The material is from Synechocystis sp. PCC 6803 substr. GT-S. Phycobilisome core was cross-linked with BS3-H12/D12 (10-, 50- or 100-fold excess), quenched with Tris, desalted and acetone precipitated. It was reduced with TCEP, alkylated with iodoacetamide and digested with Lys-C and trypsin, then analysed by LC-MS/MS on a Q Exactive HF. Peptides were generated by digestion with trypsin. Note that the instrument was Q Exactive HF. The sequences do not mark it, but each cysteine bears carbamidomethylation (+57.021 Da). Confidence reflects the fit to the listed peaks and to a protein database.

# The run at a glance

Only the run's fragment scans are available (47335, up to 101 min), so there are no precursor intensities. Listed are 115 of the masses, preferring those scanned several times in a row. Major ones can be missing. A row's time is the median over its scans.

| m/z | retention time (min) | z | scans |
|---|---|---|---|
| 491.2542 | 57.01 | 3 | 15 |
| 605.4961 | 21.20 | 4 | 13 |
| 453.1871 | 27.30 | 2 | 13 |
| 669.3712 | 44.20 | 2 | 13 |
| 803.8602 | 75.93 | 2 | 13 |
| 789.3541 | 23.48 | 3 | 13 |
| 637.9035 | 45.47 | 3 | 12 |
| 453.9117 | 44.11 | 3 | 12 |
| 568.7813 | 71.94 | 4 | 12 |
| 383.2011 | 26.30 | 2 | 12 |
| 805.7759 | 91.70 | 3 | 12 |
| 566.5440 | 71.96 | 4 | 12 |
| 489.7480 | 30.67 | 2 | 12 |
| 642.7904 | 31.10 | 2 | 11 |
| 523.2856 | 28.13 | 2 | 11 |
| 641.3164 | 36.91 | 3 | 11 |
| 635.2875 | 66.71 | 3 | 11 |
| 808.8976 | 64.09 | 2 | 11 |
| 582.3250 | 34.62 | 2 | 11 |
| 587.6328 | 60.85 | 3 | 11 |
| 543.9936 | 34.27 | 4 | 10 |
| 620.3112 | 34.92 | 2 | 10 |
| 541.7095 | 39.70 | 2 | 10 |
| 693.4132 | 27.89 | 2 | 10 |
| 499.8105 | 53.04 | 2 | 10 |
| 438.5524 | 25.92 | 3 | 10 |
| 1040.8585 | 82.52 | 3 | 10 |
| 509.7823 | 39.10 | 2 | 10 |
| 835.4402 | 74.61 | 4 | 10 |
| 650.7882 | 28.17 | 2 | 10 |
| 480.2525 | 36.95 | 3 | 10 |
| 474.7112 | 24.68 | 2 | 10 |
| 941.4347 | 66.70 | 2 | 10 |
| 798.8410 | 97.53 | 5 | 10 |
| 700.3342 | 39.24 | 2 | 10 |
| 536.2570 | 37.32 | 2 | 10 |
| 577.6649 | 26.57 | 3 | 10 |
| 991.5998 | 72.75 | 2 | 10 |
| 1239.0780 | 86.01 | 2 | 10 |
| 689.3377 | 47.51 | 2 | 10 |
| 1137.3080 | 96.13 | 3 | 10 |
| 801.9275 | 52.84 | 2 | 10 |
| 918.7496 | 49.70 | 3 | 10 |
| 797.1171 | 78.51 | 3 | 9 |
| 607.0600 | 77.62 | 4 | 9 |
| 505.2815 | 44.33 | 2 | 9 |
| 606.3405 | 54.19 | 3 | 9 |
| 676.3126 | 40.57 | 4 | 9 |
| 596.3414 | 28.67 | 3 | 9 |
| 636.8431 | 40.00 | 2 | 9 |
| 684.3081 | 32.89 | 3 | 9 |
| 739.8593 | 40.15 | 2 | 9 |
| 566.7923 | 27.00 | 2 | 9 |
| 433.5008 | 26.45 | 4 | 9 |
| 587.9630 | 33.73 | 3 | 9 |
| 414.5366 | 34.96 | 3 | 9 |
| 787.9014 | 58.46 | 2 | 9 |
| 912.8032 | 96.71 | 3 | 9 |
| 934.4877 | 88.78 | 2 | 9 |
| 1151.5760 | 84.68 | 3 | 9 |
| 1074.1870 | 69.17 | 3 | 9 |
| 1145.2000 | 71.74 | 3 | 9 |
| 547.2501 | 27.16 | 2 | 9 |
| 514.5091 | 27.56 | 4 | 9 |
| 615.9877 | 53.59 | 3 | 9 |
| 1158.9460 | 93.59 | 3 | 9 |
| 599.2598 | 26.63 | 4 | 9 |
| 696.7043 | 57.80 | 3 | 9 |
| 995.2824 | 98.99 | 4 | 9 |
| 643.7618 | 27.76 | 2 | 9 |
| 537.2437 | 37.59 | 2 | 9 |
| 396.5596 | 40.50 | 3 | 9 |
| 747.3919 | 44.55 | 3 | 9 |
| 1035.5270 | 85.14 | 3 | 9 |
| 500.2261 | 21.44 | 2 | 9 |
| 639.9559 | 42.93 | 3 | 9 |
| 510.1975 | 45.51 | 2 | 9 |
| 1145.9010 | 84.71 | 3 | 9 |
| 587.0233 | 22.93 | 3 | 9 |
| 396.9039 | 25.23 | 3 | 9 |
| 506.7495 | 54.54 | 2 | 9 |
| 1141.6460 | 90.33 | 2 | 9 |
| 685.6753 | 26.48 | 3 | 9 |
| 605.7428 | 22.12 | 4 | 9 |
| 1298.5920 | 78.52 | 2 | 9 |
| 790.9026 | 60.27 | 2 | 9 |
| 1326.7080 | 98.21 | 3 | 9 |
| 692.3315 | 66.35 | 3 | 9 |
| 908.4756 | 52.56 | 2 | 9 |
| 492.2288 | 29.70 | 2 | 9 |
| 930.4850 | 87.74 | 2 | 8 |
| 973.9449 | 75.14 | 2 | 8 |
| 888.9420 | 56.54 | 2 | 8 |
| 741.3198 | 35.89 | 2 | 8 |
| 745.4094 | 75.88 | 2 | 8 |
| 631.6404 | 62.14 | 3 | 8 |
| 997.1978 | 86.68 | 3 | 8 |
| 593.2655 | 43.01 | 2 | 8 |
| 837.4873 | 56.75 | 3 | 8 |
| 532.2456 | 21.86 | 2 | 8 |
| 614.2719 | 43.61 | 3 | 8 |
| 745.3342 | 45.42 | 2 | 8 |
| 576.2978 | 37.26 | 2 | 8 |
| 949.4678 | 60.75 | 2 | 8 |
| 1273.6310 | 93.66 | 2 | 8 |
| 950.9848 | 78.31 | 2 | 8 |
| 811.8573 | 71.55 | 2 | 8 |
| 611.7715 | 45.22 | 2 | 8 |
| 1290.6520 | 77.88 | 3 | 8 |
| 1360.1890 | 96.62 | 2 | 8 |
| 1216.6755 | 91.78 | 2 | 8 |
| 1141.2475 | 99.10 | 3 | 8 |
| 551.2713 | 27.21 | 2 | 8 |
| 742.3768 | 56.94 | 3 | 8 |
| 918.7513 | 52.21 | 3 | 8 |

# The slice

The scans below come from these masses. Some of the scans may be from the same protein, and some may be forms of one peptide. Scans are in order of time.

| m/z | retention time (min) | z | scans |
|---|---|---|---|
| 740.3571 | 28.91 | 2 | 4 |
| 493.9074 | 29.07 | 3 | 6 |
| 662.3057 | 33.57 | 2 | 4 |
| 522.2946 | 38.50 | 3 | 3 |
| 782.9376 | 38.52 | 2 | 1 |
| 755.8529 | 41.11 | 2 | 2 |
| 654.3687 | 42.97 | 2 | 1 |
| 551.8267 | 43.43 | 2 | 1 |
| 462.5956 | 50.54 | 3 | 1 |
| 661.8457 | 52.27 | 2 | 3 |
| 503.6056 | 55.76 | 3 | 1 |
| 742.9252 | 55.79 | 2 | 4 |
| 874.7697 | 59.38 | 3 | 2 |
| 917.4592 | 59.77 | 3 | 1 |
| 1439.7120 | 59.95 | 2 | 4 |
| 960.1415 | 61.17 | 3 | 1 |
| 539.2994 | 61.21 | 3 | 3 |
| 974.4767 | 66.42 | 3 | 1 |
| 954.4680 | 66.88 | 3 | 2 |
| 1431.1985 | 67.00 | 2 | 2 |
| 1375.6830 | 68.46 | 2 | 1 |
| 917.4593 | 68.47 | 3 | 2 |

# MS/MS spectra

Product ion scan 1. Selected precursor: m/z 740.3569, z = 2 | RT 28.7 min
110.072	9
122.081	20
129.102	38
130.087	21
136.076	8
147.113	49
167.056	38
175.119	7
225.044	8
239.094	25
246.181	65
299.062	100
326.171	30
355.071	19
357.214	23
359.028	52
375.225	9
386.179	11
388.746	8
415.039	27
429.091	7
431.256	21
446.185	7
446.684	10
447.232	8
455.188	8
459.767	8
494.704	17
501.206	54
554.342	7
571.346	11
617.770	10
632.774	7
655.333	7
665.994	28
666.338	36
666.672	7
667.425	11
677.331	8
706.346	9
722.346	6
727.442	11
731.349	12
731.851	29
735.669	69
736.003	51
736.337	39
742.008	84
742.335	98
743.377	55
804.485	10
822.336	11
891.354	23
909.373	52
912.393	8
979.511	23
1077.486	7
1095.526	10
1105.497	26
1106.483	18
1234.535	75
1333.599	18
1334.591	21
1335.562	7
Identified fragments: y1 = 147.11; y2 = 246.18; y3 = 375.23; y5 = 571.35; y9 = 979.51; b3 = 386.18; b4 = 501.21; b7 = 822.34; b8 = 909.37; b8 2+ = 455.19; b10 = 1105.50; b11 = 1234.54; b11 2+ = 617.77; b12 = 1333.60; y1-H2O = 129.10; y1-NH3 = 130.09; y3-H2O = 357.21; b8-H2O = 891.35; b8-H2O 2+ = 446.19; b9-H2O 2+ = 494.70; parent-H2O 2+ = 731.35; parent-NH3 2+ = 731.85; int PVE = 326.17; immonium Y = 136.08; b12 isotope = 1334.59
Rank 1: RNDDGTYSPVEVK
Estimated confidence: firm
Also possible: none
Protein: Co-chaperonin GroES (groES, Q05971)

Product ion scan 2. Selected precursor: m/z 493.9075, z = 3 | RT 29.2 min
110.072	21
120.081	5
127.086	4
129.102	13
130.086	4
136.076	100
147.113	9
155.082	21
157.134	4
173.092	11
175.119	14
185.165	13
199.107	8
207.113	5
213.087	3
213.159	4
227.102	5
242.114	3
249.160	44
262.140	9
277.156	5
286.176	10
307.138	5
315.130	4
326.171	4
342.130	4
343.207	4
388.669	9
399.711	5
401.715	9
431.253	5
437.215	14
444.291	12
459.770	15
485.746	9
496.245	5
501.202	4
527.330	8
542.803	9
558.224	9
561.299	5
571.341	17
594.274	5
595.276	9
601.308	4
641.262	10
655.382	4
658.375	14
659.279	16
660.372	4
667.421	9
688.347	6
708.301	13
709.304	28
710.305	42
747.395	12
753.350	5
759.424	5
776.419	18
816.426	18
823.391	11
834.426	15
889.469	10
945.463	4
The same neutral mass as scan 1, at another charge. Shared peaks include that scan's b4, y1 and y5.
Identified fragments: y1 = 147.11; y5 = 571.34; y5 2+ = 286.18; y6 = 658.38; b4 = 501.20; b5 = 558.22; b6 = 659.28; y1-H2O = 129.10; y1-NH3 = 130.09; b6-H2O = 641.26; int PVE = 326.17; immonium Y = 136.08
Rank 1: RNDDGTYSPVEVK
Estimated confidence: firm
Also possible: none
Protein: Co-chaperonin GroES (groES, Q05971)

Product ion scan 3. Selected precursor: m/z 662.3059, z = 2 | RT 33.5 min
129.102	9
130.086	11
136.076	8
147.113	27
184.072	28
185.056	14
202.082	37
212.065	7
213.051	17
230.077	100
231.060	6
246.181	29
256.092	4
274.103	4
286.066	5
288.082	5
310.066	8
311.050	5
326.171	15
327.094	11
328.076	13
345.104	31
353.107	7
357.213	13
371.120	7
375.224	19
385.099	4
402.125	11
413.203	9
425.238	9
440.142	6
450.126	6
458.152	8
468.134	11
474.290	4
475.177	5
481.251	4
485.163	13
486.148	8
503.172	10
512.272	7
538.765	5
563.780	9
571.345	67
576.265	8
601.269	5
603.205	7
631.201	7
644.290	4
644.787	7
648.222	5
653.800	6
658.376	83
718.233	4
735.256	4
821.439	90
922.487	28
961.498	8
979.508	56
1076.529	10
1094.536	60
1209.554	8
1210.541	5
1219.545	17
Against scan 1, the neutral mass is about 156.10 Da lighter. Recurring here: scan 1's y1, y2, y3, y5 and y9. Moved by the same mass: that scan's b3 to 230.08 (b2 here), b4 to 345.10 (b3 here).
Identified fragments: y1 = 147.11; y2 = 246.18; y3 = 375.22; y4 = 474.29; y5 = 571.35; y6 = 658.38; y7 = 821.44; y8 = 922.49; y9 = 979.51; y10 = 1094.54; y11 = 1209.55; b2 = 230.08; b3 = 345.10; b4 = 402.13; b5 = 503.17; y1-H2O = 129.10; y1-NH3 = 130.09; y3-H2O = 357.21; y9-H2O = 961.50; y9-H2O 2+ = 481.25; y10-H2O = 1076.53; y10-H2O 2+ = 538.77; b2-H2O = 212.07; b2-NH3 = 213.05; b3-H2O = 327.09; b3-NH3 = 328.08; b4-NH3 = 385.10; b5-H2O = 485.16; b5-NH3 = 486.15; b6-H2O = 648.22; b7-H2O = 735.26; a2 = 202.08; a5 = 475.18; int DD = 231.06; int DGT-H2O = 256.09; int DGT = 274.10; int DDG = 288.08; int PVE = 326.17; int SPVE = 413.20; int PVEV = 425.24; immonium Y = 136.08
Rank 1: NDDGTYSPVEVK
Estimated confidence: firm
Also possible: none
Protein: Co-chaperonin GroES (groES, Q05971)

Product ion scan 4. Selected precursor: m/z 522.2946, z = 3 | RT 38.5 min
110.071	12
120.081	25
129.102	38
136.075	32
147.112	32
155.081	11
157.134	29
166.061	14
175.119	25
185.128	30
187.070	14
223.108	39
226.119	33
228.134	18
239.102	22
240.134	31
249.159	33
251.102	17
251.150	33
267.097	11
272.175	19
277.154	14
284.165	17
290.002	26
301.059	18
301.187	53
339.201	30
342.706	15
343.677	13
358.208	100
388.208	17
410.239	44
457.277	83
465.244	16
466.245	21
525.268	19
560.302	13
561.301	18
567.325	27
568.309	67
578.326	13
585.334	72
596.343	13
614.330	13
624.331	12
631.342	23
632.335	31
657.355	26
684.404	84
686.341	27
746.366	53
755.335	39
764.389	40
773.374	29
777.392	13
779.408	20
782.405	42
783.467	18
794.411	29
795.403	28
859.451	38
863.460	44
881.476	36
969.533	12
Identified fragments: y1 = 147.11; y3 = 301.19; y4 = 358.21; y5 = 457.28; y6 = 585.33; y7 = 684.40; y7 2+ = 342.71; y8 = 783.47; y10 = 969.53; b5 = 596.34; b7 = 782.41; b8 = 881.48; y1-H2O = 129.10; y6-NH3 = 568.31; b2-H2O = 240.13; b4-H2O = 465.24; b5-H2O = 578.33; b7-H2O = 764.39; b8-H2O = 863.46; b12-NH3 2+ = 624.33; int GP = 155.08; int GE = 187.07; int PQ = 226.12; int VQ = 228.13; int PQI = 339.20; int PQIGE = 525.27
Rank 1: EKPQIGEVVQVGPGK
Estimated confidence: firm
Also possible: none
Protein: Co-chaperonin GroES (groES, Q05971)

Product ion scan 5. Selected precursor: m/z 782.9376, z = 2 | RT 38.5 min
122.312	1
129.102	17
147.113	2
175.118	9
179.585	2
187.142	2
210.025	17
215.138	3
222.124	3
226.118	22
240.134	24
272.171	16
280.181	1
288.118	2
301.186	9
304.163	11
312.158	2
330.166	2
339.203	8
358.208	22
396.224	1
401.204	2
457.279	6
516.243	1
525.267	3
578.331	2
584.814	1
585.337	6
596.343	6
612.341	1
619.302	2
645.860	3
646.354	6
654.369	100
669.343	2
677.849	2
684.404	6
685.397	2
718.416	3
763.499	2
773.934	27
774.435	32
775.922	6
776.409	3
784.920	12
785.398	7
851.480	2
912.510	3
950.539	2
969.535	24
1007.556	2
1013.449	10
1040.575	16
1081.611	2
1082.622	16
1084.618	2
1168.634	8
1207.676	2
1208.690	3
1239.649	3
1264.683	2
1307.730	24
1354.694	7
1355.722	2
Same neutral mass as scan 4, at another charge and at about the same time. Recurring here: scan 4's b5, y1, y3, y4, y5, y6, y7 and y10.
Identified fragments: y1 = 147.11; y3 = 301.19; y4 = 358.21; y5 = 457.28; y6 = 585.34; y7 = 684.40; y9 = 912.51; y10 = 969.54; y11 = 1082.62; y13 = 1307.73; y13 2+ = 654.37; y14 2+ = 718.42; b5 = 596.34; b11 = 1207.68; b12 = 1264.68; y1-H2O = 129.10; y13-NH3 2+ = 645.86; b2-H2O = 240.13; b5-H2O = 578.33; parent-H2O 2+ = 773.93; parent-NH3 2+ = 774.44; int PQ = 226.12; int PQI = 339.20; int PQIG = 396.22; int PQIGE = 525.27; b11 isotope = 1208.69
Rank 1: EKPQIGEVVQVGPGK
Estimated confidence: firm
Also possible: none
Protein: Co-chaperonin GroES (groES, Q05971)

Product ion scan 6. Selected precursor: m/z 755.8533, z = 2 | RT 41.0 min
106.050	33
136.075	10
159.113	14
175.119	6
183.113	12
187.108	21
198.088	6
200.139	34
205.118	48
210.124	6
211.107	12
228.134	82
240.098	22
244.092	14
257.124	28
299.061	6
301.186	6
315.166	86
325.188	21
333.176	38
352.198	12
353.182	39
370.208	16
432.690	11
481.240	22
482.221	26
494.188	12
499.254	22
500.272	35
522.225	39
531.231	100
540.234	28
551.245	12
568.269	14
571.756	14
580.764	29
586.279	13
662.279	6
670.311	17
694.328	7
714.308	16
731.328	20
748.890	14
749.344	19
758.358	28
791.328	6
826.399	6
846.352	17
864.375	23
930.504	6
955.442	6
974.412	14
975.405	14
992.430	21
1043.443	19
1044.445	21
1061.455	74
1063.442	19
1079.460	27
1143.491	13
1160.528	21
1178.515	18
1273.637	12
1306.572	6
Identified fragments: y1 = 106.05; y2 = 205.12; y3 = 333.18; b2 = 257.12; b3 = 370.21; b4 = 499.25; b5 = 586.28; b6 = 749.34; b7 = 864.38; b8 = 992.43; b9 = 1079.46; b11 = 1306.57; y2-H2O = 187.11; y3-H2O = 315.17; b2-NH3 = 240.10; b3-H2O = 352.20; b3-NH3 = 353.18; b4-H2O = 481.24; b4-NH3 = 482.22; b5-H2O = 568.27; b6-H2O = 731.33; b7-H2O = 846.35; b8-H2O = 974.41; b8-NH3 = 975.41; b9-H2O = 1061.46; b10-H2O = 1160.53; int VQ-CO = 200.14; int VQ = 228.13; int DQ = 244.09; int SYDQ = 494.19; immonium Y = 136.08
Rank 1: QQIESYDQSVQVS
Estimated confidence: firm
Also possible: none
Protein: ATP synthase subunit alpha (atpA, P27179)

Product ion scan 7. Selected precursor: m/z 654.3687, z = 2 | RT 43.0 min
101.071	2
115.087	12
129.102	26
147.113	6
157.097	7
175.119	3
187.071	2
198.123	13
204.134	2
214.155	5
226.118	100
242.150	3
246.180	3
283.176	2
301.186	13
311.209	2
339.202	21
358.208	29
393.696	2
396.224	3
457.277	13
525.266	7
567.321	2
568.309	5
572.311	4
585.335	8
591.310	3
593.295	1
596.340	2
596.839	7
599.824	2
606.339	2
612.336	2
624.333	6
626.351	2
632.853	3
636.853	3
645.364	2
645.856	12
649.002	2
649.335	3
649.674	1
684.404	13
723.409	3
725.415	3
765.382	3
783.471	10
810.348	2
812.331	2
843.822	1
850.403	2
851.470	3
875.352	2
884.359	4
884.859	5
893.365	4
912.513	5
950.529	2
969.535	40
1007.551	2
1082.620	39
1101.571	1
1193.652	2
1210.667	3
Compared with scan 5, the neutral mass is about 257.14 Da lighter. Recurring here: scan 5's y3, y4, y5, y6, y7, y9, y10 and y11. Shifted by that mass: scan 5's b5 to 339.20 (b3 here), b11 to 950.53 (b9 here), b12 to 1007.55 (b10 here).
Identified fragments: y1 = 147.11; y2 = 204.13; y3 = 301.19; y4 = 358.21; y5 = 457.28; y6 = 585.34; y7 = 684.40; y8 = 783.47; y9 = 912.51; y10 = 969.54; y11 = 1082.62; y12 = 1210.67; b2 = 226.12; b3 = 339.20; b4 = 396.22; b5 = 525.27; b6 = 624.33; b7 = 723.41; b9 = 950.53; b10 = 1007.55; y1-H2O = 129.10; y3-H2O = 283.18; y6-NH3 = 568.31; y12-NH3 = 1193.65; y12-H2O 2+ = 596.84; a2 = 198.12; a3 = 311.21; a6 = 596.34; parent-H2O 2+ = 645.36; parent-NH3 2+ = 645.86; int VG = 157.10; int GE = 187.07; int QI-CO = 214.16; int QI = 242.15; immonium Q = 101.07
Rank 1: PQIGEVVQVGPGK
Estimated confidence: firm
Also possible: none
Protein: Co-chaperonin GroES (groES, Q05971)

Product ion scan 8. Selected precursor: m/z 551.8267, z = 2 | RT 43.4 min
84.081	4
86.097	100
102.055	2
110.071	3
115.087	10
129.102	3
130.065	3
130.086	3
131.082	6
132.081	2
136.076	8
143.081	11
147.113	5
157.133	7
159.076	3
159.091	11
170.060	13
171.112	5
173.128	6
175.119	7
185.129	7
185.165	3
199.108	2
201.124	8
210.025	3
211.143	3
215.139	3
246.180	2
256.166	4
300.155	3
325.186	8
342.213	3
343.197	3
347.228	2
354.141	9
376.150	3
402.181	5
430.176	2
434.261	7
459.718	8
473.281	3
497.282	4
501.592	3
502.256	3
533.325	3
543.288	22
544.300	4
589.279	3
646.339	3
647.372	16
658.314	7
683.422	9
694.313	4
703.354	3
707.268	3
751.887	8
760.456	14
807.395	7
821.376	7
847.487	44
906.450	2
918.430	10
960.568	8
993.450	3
Identified fragments: y1 = 147.11; y2 = 246.18; y3 = 347.23; y4 = 434.26; y5 = 533.33; y6 = 647.37; y7 = 760.46; y8 = 847.49; y9 = 960.57; b2 = 143.08; b3 = 256.17; b4 = 343.20; y1-H2O = 129.10; y1-NH3 = 130.09; b4-H2O = 325.19; a2 = 115.09; int AI-CO = 157.13; int IS-CO = 173.13; int AI = 185.13; int IS = 201.12; immonium K-NH3 = 84.08; immonium L/I = 86.10
Rank 1: AAISINVSTVK
Estimated confidence: firm
Also possible: none
Protein: Co-chaperonin GroES (groES, Q05971)

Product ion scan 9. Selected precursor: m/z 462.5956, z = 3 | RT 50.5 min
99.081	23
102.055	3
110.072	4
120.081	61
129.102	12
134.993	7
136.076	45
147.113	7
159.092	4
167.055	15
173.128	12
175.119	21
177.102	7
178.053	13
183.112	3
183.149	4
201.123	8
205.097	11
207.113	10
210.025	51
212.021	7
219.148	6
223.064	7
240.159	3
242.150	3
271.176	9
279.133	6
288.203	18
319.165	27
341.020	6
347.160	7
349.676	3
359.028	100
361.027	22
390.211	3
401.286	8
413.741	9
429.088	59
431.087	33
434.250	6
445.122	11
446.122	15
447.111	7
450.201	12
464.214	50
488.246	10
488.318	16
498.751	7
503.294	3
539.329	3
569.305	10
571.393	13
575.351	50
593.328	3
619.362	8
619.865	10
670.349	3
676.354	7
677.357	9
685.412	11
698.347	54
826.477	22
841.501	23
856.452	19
Identified fragments: y1 = 175.12; y2 = 288.20; y3 = 401.29; y4 = 488.32; y5 = 575.35; y10 2+ = 593.33; b2 = 201.12; b5 = 569.31; b6 = 698.35; b6 2+ = 349.68; y2-NH3 = 271.18; b2-H2O = 183.11; a2 = 173.13; a6 = 670.35; immonium E = 102.06
Rank 1: SIRPDEISSIIR
Estimated confidence: firm
Also possible: none
Protein: ATP synthase subunit alpha (atpA, P27179)

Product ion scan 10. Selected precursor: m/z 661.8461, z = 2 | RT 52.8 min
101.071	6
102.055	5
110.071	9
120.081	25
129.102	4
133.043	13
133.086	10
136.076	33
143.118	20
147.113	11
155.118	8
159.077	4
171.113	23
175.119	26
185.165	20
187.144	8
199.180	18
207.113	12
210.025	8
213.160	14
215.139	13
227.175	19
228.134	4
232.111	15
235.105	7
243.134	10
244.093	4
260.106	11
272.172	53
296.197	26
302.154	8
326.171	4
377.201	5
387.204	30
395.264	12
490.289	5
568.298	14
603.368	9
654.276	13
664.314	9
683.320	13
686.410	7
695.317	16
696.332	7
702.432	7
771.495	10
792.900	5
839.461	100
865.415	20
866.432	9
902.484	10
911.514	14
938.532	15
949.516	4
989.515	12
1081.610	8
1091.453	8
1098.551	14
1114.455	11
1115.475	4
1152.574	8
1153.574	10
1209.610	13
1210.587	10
Identified fragments: y1 = 147.11; y3 = 377.20; y4 = 490.29; y5 = 603.37; y6 = 702.43; y10 = 1152.57; y11 = 1209.61; b2 = 171.11; b3 = 228.13; y1-H2O = 129.10; a2 = 143.12; immonium E = 102.06; immonium Y = 136.08; y10 isotope = 1153.57
Rank 1: LGGDDYVLLTEK
Estimated confidence: firm
Also possible: none
Protein: Co-chaperonin GroES (groES, Q05971)

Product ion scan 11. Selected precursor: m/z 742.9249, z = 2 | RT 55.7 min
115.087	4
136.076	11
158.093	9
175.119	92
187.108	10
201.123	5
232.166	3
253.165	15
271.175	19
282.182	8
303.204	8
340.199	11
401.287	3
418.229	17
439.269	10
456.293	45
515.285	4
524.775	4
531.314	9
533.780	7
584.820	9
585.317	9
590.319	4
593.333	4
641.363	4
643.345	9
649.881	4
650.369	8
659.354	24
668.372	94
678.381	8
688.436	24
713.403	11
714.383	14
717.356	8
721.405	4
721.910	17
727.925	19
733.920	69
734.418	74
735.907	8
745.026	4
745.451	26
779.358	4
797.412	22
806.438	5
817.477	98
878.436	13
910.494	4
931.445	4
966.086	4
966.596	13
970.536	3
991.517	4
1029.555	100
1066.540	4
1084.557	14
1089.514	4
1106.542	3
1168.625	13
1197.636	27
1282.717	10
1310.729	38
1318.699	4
Against scan 9, this peptide measures about 99.07 Da heavier. Shared peaks include scan 9's y1, y3 and y10 2+. Moved by the same mass: that scan's b5 to 668.37 (b6 here), b6 to 797.41 (b7 here).
Identified fragments: y1 = 175.12; y3 = 401.29; y6 = 688.44; y7 = 817.48; y9 = 1029.56; y9 2+ = 515.29; y10 2+ = 593.33; y11 2+ = 649.88; b2 = 187.11; b4 = 456.29; b6 = 668.37; b7 = 797.41; b8 = 910.49; b10 = 1084.56; b11 = 1197.64; b12 = 1310.73; y1-NH3 = 158.09; y2-NH3 = 271.18; y10-NH3 = 1168.63; y10-NH3 2+ = 584.82; y11-NH3 2+ = 641.36; b3-H2O = 282.18; b4-NH3 = 439.27; b6-H2O = 650.37; b10-H2O = 1066.54; b10-H2O 2+ = 533.78; b11-H2O 2+ = 590.32; parent-H2O 2+ = 733.92; parent-NH3 2+ = 734.42; int SI = 201.12; y10-NH3 2+ isotope = 585.32
Rank 1: VSIRPDEISSIIR
Estimated confidence: firm
Also possible: none
Protein: ATP synthase subunit alpha (atpA, P27179)

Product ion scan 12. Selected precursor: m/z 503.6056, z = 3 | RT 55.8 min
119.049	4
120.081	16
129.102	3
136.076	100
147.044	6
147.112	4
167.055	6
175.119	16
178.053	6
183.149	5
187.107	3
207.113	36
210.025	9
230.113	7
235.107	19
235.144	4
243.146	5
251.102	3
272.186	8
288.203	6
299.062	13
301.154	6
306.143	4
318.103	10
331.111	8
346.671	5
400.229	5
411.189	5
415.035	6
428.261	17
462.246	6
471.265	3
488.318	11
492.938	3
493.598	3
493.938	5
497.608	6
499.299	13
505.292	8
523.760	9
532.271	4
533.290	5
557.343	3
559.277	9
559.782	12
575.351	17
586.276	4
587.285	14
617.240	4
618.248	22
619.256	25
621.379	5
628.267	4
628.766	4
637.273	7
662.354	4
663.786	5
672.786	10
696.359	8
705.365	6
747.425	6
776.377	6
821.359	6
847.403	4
Compared with scan 11, the neutral mass is about 23.96 Da heavier. Shared peaks include scan 11's b2 and y1. Moved by the same mass: that scan's b7 to 821.36.
Identified fragments: y1 = 175.12; y2 = 288.20; y4 = 488.32; y5 = 575.35; y12 2+ = 705.37; b2 = 187.11; b6 2+ = 346.67; b7 = 821.36; b7 2+ = 411.19; y5-H2O = 557.34; y7-H2O 2+ = 400.23; y12-H2O 2+ = 696.36; parent-H2O 3+ = 497.61
Rank 1: VSIRPDEISSIIR with an aluminium ion in place of three protons (+23.958 Da); the site is not settled
Estimated confidence: good
Also possible: none
Protein: ATP synthase subunit alpha (atpA, P27179)

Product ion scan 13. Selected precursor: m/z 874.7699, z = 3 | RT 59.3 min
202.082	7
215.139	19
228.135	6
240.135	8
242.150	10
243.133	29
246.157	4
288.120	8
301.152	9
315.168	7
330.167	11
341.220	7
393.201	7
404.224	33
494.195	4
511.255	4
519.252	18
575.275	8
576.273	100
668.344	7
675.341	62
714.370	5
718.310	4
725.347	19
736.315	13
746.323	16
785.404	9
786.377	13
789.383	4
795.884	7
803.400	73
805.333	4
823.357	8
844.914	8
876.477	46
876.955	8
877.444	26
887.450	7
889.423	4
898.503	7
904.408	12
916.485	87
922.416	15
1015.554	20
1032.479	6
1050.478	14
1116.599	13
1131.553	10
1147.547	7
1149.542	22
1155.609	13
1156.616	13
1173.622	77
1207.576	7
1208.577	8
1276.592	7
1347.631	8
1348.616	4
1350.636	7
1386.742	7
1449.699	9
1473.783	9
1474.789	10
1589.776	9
Identified fragments: y2 = 246.16; y4 = 404.22; y5 = 519.25; y6 = 576.27; y7 = 675.34; y8 = 803.40; y9 = 916.49; y10 = 1015.55; y11 = 1116.60; y12 = 1173.62; y14 = 1386.74; y15 = 1473.78; b2 = 243.13; b3 = 330.17; b6 = 736.32; b7 = 823.36; b8 = 922.42; b9 = 1050.48; b10 = 1149.54; b12 = 1350.64; b13 = 1449.70; y8-NH3 = 786.38; y8-H2O 2+ = 393.20; y12-H2O = 1155.61; b6-H2O = 718.31; b7-H2O = 805.33; b8-H2O = 904.41; a2 = 215.14; int SN = 202.08; int VQ = 228.14; int LQ = 242.15; int VSN = 301.15; int QSV = 315.17; int VLQ = 341.22; y12-H2O isotope = 1156.62; y15 isotope = 1474.79
Rank 1: IESYDQSVQVSNVGTVLQVGDGTAR
Estimated confidence: firm
Also possible: none
Protein: ATP synthase subunit alpha (atpA, P27179)

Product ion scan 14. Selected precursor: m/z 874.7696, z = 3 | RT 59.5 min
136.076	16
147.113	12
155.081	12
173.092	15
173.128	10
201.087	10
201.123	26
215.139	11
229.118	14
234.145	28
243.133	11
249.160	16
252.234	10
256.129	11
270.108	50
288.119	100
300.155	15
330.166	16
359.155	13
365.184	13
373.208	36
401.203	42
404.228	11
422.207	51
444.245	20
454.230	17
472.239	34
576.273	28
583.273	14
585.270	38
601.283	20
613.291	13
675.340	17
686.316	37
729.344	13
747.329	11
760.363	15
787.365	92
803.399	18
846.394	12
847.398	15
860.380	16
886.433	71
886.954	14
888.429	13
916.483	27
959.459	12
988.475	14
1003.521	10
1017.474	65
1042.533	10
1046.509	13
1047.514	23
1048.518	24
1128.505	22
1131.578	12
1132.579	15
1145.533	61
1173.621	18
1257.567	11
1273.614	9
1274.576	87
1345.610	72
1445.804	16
The same precursor as scan 13 and at about the same time. Shared peaks include that scan's b2, b3, y4, y6, y7, y8, y9 and y12.
Identified fragments: y4 = 404.23; y6 = 576.27; y7 = 675.34; y8 = 803.40; y9 = 916.48; y12 = 1173.62; b2 = 243.13; b3 = 330.17; a2 = 215.14; immonium Y = 136.08
Rank 1: IESYDQSVQVSNVGTVLQVGDGTAR
Estimated confidence: good
Also possible: none
Protein: ATP synthase subunit alpha (atpA, P27179)

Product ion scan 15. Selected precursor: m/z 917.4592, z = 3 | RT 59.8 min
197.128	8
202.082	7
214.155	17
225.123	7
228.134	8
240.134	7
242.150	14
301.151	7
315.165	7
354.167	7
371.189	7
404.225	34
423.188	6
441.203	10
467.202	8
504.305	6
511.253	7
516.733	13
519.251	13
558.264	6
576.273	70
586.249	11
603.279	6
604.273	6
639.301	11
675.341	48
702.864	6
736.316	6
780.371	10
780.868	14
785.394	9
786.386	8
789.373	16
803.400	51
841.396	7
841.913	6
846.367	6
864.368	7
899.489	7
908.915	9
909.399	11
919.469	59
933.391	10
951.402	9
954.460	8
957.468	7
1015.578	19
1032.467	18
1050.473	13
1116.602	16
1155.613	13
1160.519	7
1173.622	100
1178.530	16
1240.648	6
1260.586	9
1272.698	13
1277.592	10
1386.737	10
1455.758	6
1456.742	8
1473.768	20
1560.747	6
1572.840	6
Against scan 13, this peptide measures about 128.07 Da heavier. Shared peaks include scan 13's y5, y6, y7, y8, y11, y12, y14 and y15. Shifted by that mass: scan 13's b6 to 864.37 (b7 here), b8 to 1050.47 (b9 here), b9 to 1178.53 (b10 here), b10 to 1277.59 (b11 here).
Identified fragments: y4 = 404.23; y5 = 519.25; y6 = 576.27; y7 = 675.34; y8 = 803.40; y11 = 1116.60; y12 = 1173.62; y13 = 1272.70; y14 = 1386.74; y15 = 1473.77; y16 = 1572.84; b2 = 242.15; b3 = 371.19; b6 = 736.32; b7 = 864.37; b8 = 951.40; b9 = 1050.47; b10 = 1178.53; b11 = 1277.59; y6-H2O = 558.26; y8-H2O = 785.39; y12-H2O = 1155.61; y15-H2O = 1455.76; y15-NH3 = 1456.74; b2-NH3 = 225.12; b3-NH3 = 354.17; b4-NH3 = 441.20; b5-H2O = 603.28; b7-H2O = 846.37; b8-H2O = 933.39; b9-H2O = 1032.47; b10-H2O = 1160.52; b11-NH3 = 1260.59; a2 = 214.16; int SN = 202.08; int VQ = 228.13; int VSN = 301.15; int QSV = 315.17
Rank 1: QIESYDQSVQVSNVGTVLQVGDGTAR
Estimated confidence: firm
Also possible: none
Protein: ATP synthase subunit alpha (atpA, P27179)

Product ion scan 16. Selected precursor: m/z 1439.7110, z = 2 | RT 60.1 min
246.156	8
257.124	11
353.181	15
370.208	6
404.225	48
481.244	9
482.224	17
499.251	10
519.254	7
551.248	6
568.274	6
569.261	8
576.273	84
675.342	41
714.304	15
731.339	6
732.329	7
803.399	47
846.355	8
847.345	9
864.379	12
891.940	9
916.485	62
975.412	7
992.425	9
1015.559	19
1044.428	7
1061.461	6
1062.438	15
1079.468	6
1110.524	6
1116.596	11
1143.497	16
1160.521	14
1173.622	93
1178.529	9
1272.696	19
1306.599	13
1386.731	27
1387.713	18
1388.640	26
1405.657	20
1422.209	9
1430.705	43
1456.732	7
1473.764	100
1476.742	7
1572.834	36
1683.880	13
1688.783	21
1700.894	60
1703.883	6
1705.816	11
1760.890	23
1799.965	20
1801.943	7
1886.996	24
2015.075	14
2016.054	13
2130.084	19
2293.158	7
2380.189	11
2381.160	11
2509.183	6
Relative to scan 15, the neutral mass is about 128.05 Da heavier. Recurring here: scan 15's y7, y8, y11, y12, y13, y14, y15 and y16. Shifted by that mass: scan 15's b2 to 370.21 (b3 here), b3 to 499.25 (b4 here), b6 to 864.38 (b7 here), b7 to 992.43 (b8 here), b8 to 1079.47 (b9 here).
Identified fragments: y2 = 246.16; y4 = 404.23; y5 = 519.25; y6 = 576.27; y7 = 675.34; y8 = 803.40; y9 = 916.49; y10 = 1015.56; y11 = 1116.60; y12 = 1173.62; y13 = 1272.70; y14 = 1386.73; y15 = 1473.76; y16 = 1572.83; y17 = 1700.89; y18 = 1799.97; y19 = 1887.00; y20 = 2015.08; y21 = 2130.08; y22 = 2293.16; y23 = 2380.19; y24 = 2509.18; b2 = 257.12; b3 = 370.21; b4 = 499.25; b7 = 864.38; b8 = 992.43; b9 = 1079.47; b10 = 1178.53; b11 = 1306.60; b12 = 1405.66; b15 = 1705.82; y15-NH3 = 1456.73; y17-NH3 = 1683.88; b3-NH3 = 353.18; b4-H2O = 481.24; b4-NH3 = 482.22; b5-H2O = 568.27; b5-NH3 = 569.26; b6-H2O = 731.34; b6-NH3 = 732.33; b7-H2O = 846.36; b7-NH3 = 847.35; b8-NH3 = 975.41; b9-H2O = 1061.46; b9-NH3 = 1062.44; b10-H2O = 1160.52; b12-NH3 = 1388.64; b15-NH3 = 1688.78; parent-H2O 2+ = 1430.71
Rank 1: QQIESYDQSVQVSNVGTVLQVGDGTAR
Estimated confidence: firm
Also possible: none
Protein: ATP synthase subunit alpha (atpA, P27179)

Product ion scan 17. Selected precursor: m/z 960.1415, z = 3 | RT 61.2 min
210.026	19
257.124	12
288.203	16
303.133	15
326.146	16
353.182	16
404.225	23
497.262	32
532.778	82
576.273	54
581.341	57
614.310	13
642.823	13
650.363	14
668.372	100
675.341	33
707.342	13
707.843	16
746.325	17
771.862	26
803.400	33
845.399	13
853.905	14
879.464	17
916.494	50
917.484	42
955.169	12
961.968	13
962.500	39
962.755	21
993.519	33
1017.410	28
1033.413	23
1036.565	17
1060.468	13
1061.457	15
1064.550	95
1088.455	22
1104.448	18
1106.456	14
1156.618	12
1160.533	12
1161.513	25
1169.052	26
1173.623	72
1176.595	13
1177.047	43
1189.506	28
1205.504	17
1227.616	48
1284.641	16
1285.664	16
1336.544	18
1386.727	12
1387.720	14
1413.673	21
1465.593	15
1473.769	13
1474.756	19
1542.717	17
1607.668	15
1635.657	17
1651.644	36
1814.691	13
The same neutral mass as scan 16, in a different charge state. Shared peaks include scan 16's b2, y4, y6, y7, y8, y12, y14 and y15.
Identified fragments: y4 = 404.23; y6 = 576.27; y7 = 675.34; y8 = 803.40; y12 = 1173.62; y14 = 1386.73; y15 = 1473.77; b2 = 257.12; b3-NH3 = 353.18; b9-H2O = 1061.46; b10-NH3 = 1161.51; y14 isotope = 1387.72
Rank 1: QQIESYDQSVQVSNVGTVLQVGDGTAR
Estimated confidence: good
Also possible: none
Protein: ATP synthase subunit alpha (atpA, P27179)

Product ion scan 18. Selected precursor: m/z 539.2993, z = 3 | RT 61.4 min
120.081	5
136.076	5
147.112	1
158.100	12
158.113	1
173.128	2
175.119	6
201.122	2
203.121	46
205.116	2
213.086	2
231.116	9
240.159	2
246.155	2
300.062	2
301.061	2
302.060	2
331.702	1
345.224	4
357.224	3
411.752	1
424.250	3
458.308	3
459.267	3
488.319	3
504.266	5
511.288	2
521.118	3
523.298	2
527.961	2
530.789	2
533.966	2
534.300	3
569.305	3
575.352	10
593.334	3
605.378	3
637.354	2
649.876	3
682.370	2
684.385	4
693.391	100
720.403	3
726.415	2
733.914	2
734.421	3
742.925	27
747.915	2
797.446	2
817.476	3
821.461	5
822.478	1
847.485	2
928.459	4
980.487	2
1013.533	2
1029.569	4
Relative to scan 11, this peptide measures about 131.04 Da heavier. The peaks in common include scan 11's y1, y7, y10 2+ and y11 2+. Shifted by that mass: scan 11's b7 to 928.46 (b8 here).
Identified fragments: y1 = 175.12; y4 = 488.32; y5 = 575.35; y7 = 817.48; y10 2+ = 593.33; y11 2+ = 649.88; y12 2+ = 693.39; y13 2+ = 742.93; b2 = 231.12; b6 = 684.39; b8 = 928.46; y13-H2O 2+ = 733.91; a2 = 203.12; int SI-CO = 173.13; int SI = 201.12; int PD = 213.09; int SIR = 357.22; y13-H2O 2+ isotope = 734.42
Rank 1: MVSIRPDEISSIIR
Estimated confidence: firm
Also possible: none
Protein: ATP synthase subunit alpha (atpA, P27179)

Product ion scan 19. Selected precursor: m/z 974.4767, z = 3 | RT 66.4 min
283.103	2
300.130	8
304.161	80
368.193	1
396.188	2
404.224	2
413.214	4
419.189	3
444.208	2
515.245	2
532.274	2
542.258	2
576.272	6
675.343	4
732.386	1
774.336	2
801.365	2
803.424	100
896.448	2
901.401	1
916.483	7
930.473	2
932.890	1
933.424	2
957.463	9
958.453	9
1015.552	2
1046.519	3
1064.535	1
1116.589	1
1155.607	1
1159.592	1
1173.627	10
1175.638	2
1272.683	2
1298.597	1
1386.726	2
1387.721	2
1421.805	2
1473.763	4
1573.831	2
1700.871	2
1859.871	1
Relative to scan 16, the neutral mass is about 43.00 Da heavier. The peaks in common include that scan's y9, y10, y11, y12, y13, y14, y15 and y17. Shifted by that mass: scan 16's b2 to 300.13, b3 to 413.21, b4 to 542.26.
Identified fragments: y4 = 404.22; y6 = 576.27; y7 = 675.34; y9 = 916.48; y10 = 1015.55; y11 = 1116.59; y12 = 1173.63; y13 = 1272.68; y14 = 1386.73; y15 = 1473.76; y17 = 1700.87; b2 = 300.13; b3 = 413.21; b4 = 542.26; y12-H2O = 1155.61; b2-NH3 = 283.10; b3-NH3 = 396.19; b6-H2O = 774.34; y14 isotope = 1387.72
Rank 1: (carb)-QQIESYDQSVQVSNVGTVLQVGDGTAR
Estimated confidence: good
Also possible: none
Protein: ATP synthase subunit alpha (atpA, P27179)

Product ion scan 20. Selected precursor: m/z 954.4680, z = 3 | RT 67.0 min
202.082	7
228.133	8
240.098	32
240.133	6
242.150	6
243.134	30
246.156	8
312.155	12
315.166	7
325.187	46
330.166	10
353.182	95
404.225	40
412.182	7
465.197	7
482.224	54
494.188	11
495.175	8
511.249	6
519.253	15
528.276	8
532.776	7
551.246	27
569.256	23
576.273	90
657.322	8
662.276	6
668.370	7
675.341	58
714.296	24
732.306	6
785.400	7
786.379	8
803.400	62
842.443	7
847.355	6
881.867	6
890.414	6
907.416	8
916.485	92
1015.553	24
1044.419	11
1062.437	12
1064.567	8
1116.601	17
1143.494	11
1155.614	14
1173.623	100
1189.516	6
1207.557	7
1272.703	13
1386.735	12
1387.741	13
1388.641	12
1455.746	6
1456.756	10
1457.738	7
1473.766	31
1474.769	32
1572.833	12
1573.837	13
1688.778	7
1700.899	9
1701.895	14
Relative to scan 17, this peptide measures about 17.02 Da lighter. Recurring here: that scan's y4, y6, y7, y8, y12, y14 and y15. Shifted by that mass: that scan's b2 to 240.10.
Identified fragments: y2 = 246.16; y4 = 404.23; y5 = 519.25; y6 = 576.27; y7 = 675.34; y8 = 803.40; y9 = 916.49; y10 = 1015.55; y11 = 1116.60; y12 = 1173.62; y14 = 1386.74; y15 = 1473.77; y16 = 1572.83; y17 = 1700.90; b2 = 240.10; b3 = 353.18; b4 = 482.22; b5 = 569.26; b7 = 847.36; b9 = 1062.44; b12 = 1388.64; b15 = 1688.78; y8-NH3 = 786.38; y12-H2O = 1155.61; y15-H2O = 1455.75; y17-NH3 2+ = 842.44; b4-NH3 = 465.20; b5-H2O = 551.25; b9-H2O = 1044.42; b10-H2O = 1143.49; a3 = 325.19; int SN = 202.08; int VQ = 228.13; int QI = 242.15; int IE = 243.13; int IES-H2O = 312.16; int QSV = 315.17; int IES = 330.17; int SYDQ = 494.19; int ESYD = 495.18; y14 isotope = 1387.74; y15-H2O isotope = 1456.76; y15 isotope = 1474.77; y16 isotope = 1573.84; y17 isotope = 1701.90
Rank 1: (pyro)-QQIESYDQSVQVSNVGTVLQVGDGTAR
Estimated confidence: firm
Also possible: none
Protein: ATP synthase subunit alpha (atpA, P27179)

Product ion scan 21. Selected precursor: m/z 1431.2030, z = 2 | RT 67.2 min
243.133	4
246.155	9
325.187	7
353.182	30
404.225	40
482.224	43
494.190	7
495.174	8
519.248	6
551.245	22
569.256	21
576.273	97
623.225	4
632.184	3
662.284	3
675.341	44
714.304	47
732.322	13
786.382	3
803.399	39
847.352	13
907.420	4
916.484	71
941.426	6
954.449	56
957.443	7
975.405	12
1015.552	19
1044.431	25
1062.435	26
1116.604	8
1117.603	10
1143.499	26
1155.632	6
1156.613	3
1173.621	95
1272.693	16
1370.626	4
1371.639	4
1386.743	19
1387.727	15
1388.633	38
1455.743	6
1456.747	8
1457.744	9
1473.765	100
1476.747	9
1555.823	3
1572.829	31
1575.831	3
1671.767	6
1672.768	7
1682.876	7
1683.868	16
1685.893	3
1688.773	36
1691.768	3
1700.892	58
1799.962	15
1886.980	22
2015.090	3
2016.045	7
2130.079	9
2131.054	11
The same neutral mass as scan 20, in a different charge state and at about the same time. Recurring here: scan 20's y9, y10, y11, y12, y14, y15, y16 and y17.
Identified fragments: y2 = 246.16; y4 = 404.23; y5 = 519.25; y6 = 576.27; y7 = 675.34; y8 = 803.40; y9 = 916.48; y10 = 1015.55; y11 = 1116.60; y12 = 1173.62; y13 = 1272.69; y14 = 1386.74; y15 = 1473.77; y16 = 1572.83; y17 = 1700.89; y18 = 1799.96; y19 = 1886.98; y21 = 2130.08; b3 = 353.18; b4 = 482.22; b5 = 569.26; b6 = 732.32; b7 = 847.35; b8 = 975.41; b9 = 1062.44; b12 = 1388.63; b15 = 1688.77; y15-H2O = 1455.74; y15-NH3 = 1456.75; y17-H2O = 1682.88; y17-NH3 = 1683.87; b5-H2O = 551.25; b6-H2O = 714.30; b9-H2O = 1044.43; b10-H2O = 1143.50; b12-H2O = 1370.63; a3 = 325.19; int IE = 243.13; int SYDQ = 494.19; int ESYD = 495.17; y11 isotope = 1117.60; b12-H2O isotope = 1371.64; y15-NH3 isotope = 1457.74
Rank 1: (pyro)-QQIESYDQSVQVSNVGTVLQVGDGTAR
Estimated confidence: firm
Also possible: none
Protein: ATP synthase subunit alpha (atpA, P27179)

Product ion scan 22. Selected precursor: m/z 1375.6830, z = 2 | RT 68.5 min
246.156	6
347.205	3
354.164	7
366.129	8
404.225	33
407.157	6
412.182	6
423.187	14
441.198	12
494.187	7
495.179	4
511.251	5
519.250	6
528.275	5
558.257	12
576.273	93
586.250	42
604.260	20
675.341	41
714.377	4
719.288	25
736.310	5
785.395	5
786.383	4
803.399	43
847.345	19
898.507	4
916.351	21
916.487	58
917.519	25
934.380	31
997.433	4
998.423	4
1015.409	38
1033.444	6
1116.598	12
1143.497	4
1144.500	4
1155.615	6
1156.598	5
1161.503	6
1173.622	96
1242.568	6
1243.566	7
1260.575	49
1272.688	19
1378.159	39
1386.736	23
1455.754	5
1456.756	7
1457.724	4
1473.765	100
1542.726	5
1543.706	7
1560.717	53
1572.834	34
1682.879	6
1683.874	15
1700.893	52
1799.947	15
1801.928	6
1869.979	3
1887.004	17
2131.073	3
Same neutral mass as scan 15, at another charge, but 9 min later. Shared peaks include that scan's y7, y8, y11, y12, y13, y14, y15 and y16.
Identified fragments: y2 = 246.16; y3 = 347.21; y4 = 404.23; y5 = 519.25; y6 = 576.27; y7 = 675.34; y8 = 803.40; y9 = 916.49; y11 = 1116.60; y12 = 1173.62; y13 = 1272.69; y14 = 1386.74; y15 = 1473.77; y16 = 1572.83; y17 = 1700.89; y18 = 1799.95; y19 = 1887.00; b6 = 736.31; y6-H2O = 558.26; y8-H2O = 785.40; y12-H2O = 1155.62; y12-NH3 = 1156.60; y15-H2O = 1455.75; y17-H2O = 1682.88; y17-NH3 = 1683.87; y19-NH3 = 1869.98; b3-NH3 = 354.16; b4-NH3 = 441.20; b5-NH3 = 604.26; b6-NH3 = 719.29; b7-NH3 = 847.35; b8-NH3 = 934.38; b9-NH3 = 1033.44; b10-NH3 = 1161.50; b11-NH3 = 1260.58; b14-NH3 = 1560.72; int SYD = 366.13; int YDQ = 407.16; int SYDQ = 494.19; y15-H2O isotope = 1456.76
Rank 1: QIESYDQSVQVSNVGTVLQVGDGTAR
Estimated confidence: firm
Also possible: none
Protein: ATP synthase subunit alpha (atpA, P27179)

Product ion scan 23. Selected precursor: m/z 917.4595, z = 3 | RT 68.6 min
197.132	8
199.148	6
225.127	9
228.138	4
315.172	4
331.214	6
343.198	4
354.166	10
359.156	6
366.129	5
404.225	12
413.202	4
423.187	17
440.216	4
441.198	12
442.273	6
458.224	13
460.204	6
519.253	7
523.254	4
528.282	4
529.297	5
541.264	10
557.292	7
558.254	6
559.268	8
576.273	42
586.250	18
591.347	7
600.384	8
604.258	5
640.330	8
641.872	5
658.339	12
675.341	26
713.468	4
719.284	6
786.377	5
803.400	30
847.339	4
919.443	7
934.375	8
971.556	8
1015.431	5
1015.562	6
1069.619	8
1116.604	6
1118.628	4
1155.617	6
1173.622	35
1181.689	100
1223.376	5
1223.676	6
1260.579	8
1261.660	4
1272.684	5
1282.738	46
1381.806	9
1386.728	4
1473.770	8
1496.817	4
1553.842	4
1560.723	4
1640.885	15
Same precursor as scan 15, but 9 min later. Shared peaks include that scan's y6, y7, y8, y11, y12, y13, y14 and y15.
Identified fragments: y4 = 404.23; y5 = 519.25; y6 = 576.27; y7 = 675.34; y8 = 803.40; y10 = 1015.56; y11 = 1116.60; y12 = 1173.62; y13 = 1272.68; y14 = 1386.73; y15 = 1473.77; b4 = 458.22; y8-NH3 = 786.38; y12-H2O = 1155.62; b3-NH3 = 354.17; b4-H2O = 440.22; b4-NH3 = 441.20; b5-NH3 = 604.26; b6-NH3 = 719.28; b7-NH3 = 847.34; b8-NH3 = 934.38; b11-NH3 = 1260.58; b14-NH3 = 1560.72; a3 = 343.20; int SYD = 366.13
Rank 1: QIESYDQSVQVSNVGTVLQVGDGTAR
Estimated confidence: good
Also possible: none
Protein: ATP synthase subunit alpha (atpA, P27179)

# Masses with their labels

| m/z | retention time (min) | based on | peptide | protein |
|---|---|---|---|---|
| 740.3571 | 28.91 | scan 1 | RNDDGTYSPVEVK | groES |
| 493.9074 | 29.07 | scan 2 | RNDDGTYSPVEVK | groES |
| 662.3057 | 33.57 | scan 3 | NDDGTYSPVEVK | groES |
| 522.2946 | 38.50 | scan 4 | EKPQIGEVVQVGPGK | groES |
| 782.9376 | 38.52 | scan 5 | EKPQIGEVVQVGPGK | groES |
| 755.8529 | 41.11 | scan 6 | QQIESYDQSVQVS | atpA |
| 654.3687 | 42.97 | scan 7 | PQIGEVVQVGPGK | groES |
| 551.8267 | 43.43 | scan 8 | AAISINVSTVK | groES |
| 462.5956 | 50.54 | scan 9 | SIRPDEISSIIR | atpA |
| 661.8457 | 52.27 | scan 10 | LGGDDYVLLTEK | groES |
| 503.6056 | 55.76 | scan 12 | VSIRPDEISSIIR with an aluminium ion in place of three protons (+23.958 Da); the site is not settled | atpA |
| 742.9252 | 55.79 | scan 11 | VSIRPDEISSIIR | atpA |
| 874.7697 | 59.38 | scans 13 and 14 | IESYDQSVQVSNVGTVLQVGDGTAR | atpA |
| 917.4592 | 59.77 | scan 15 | QIESYDQSVQVSNVGTVLQVGDGTAR | atpA |
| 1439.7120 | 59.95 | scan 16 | QQIESYDQSVQVSNVGTVLQVGDGTAR | atpA |
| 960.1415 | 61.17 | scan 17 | QQIESYDQSVQVSNVGTVLQVGDGTAR | atpA |
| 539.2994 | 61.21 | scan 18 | MVSIRPDEISSIIR | atpA |
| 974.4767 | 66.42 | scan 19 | (carb)-QQIESYDQSVQVSNVGTVLQVGDGTAR | atpA |
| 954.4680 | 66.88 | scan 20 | (pyro)-QQIESYDQSVQVSNVGTVLQVGDGTAR | atpA |
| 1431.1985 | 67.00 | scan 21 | (pyro)-QQIESYDQSVQVSNVGTVLQVGDGTAR | atpA |
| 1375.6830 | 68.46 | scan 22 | QIESYDQSVQVSNVGTVLQVGDGTAR | atpA |
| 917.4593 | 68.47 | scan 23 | QIESYDQSVQVSNVGTVLQVGDGTAR | atpA |

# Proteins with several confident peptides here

- Scans 1, 2, 3, 4, 5, 7, 8 and 10: 6 peptides of Co-chaperonin GroES (groES, Q05971). These scans cover residues 2-12, 41-68 and 85-96 of its 103 residues.
- Scans 6, 9, 11, 12, 13, 14, 15, 16, 17, 18, 19, 20, 21, 22 and 23: 7 peptides of ATP synthase subunit alpha (atpA, P27179). These scans cover residues 1-41 of its 503 residues.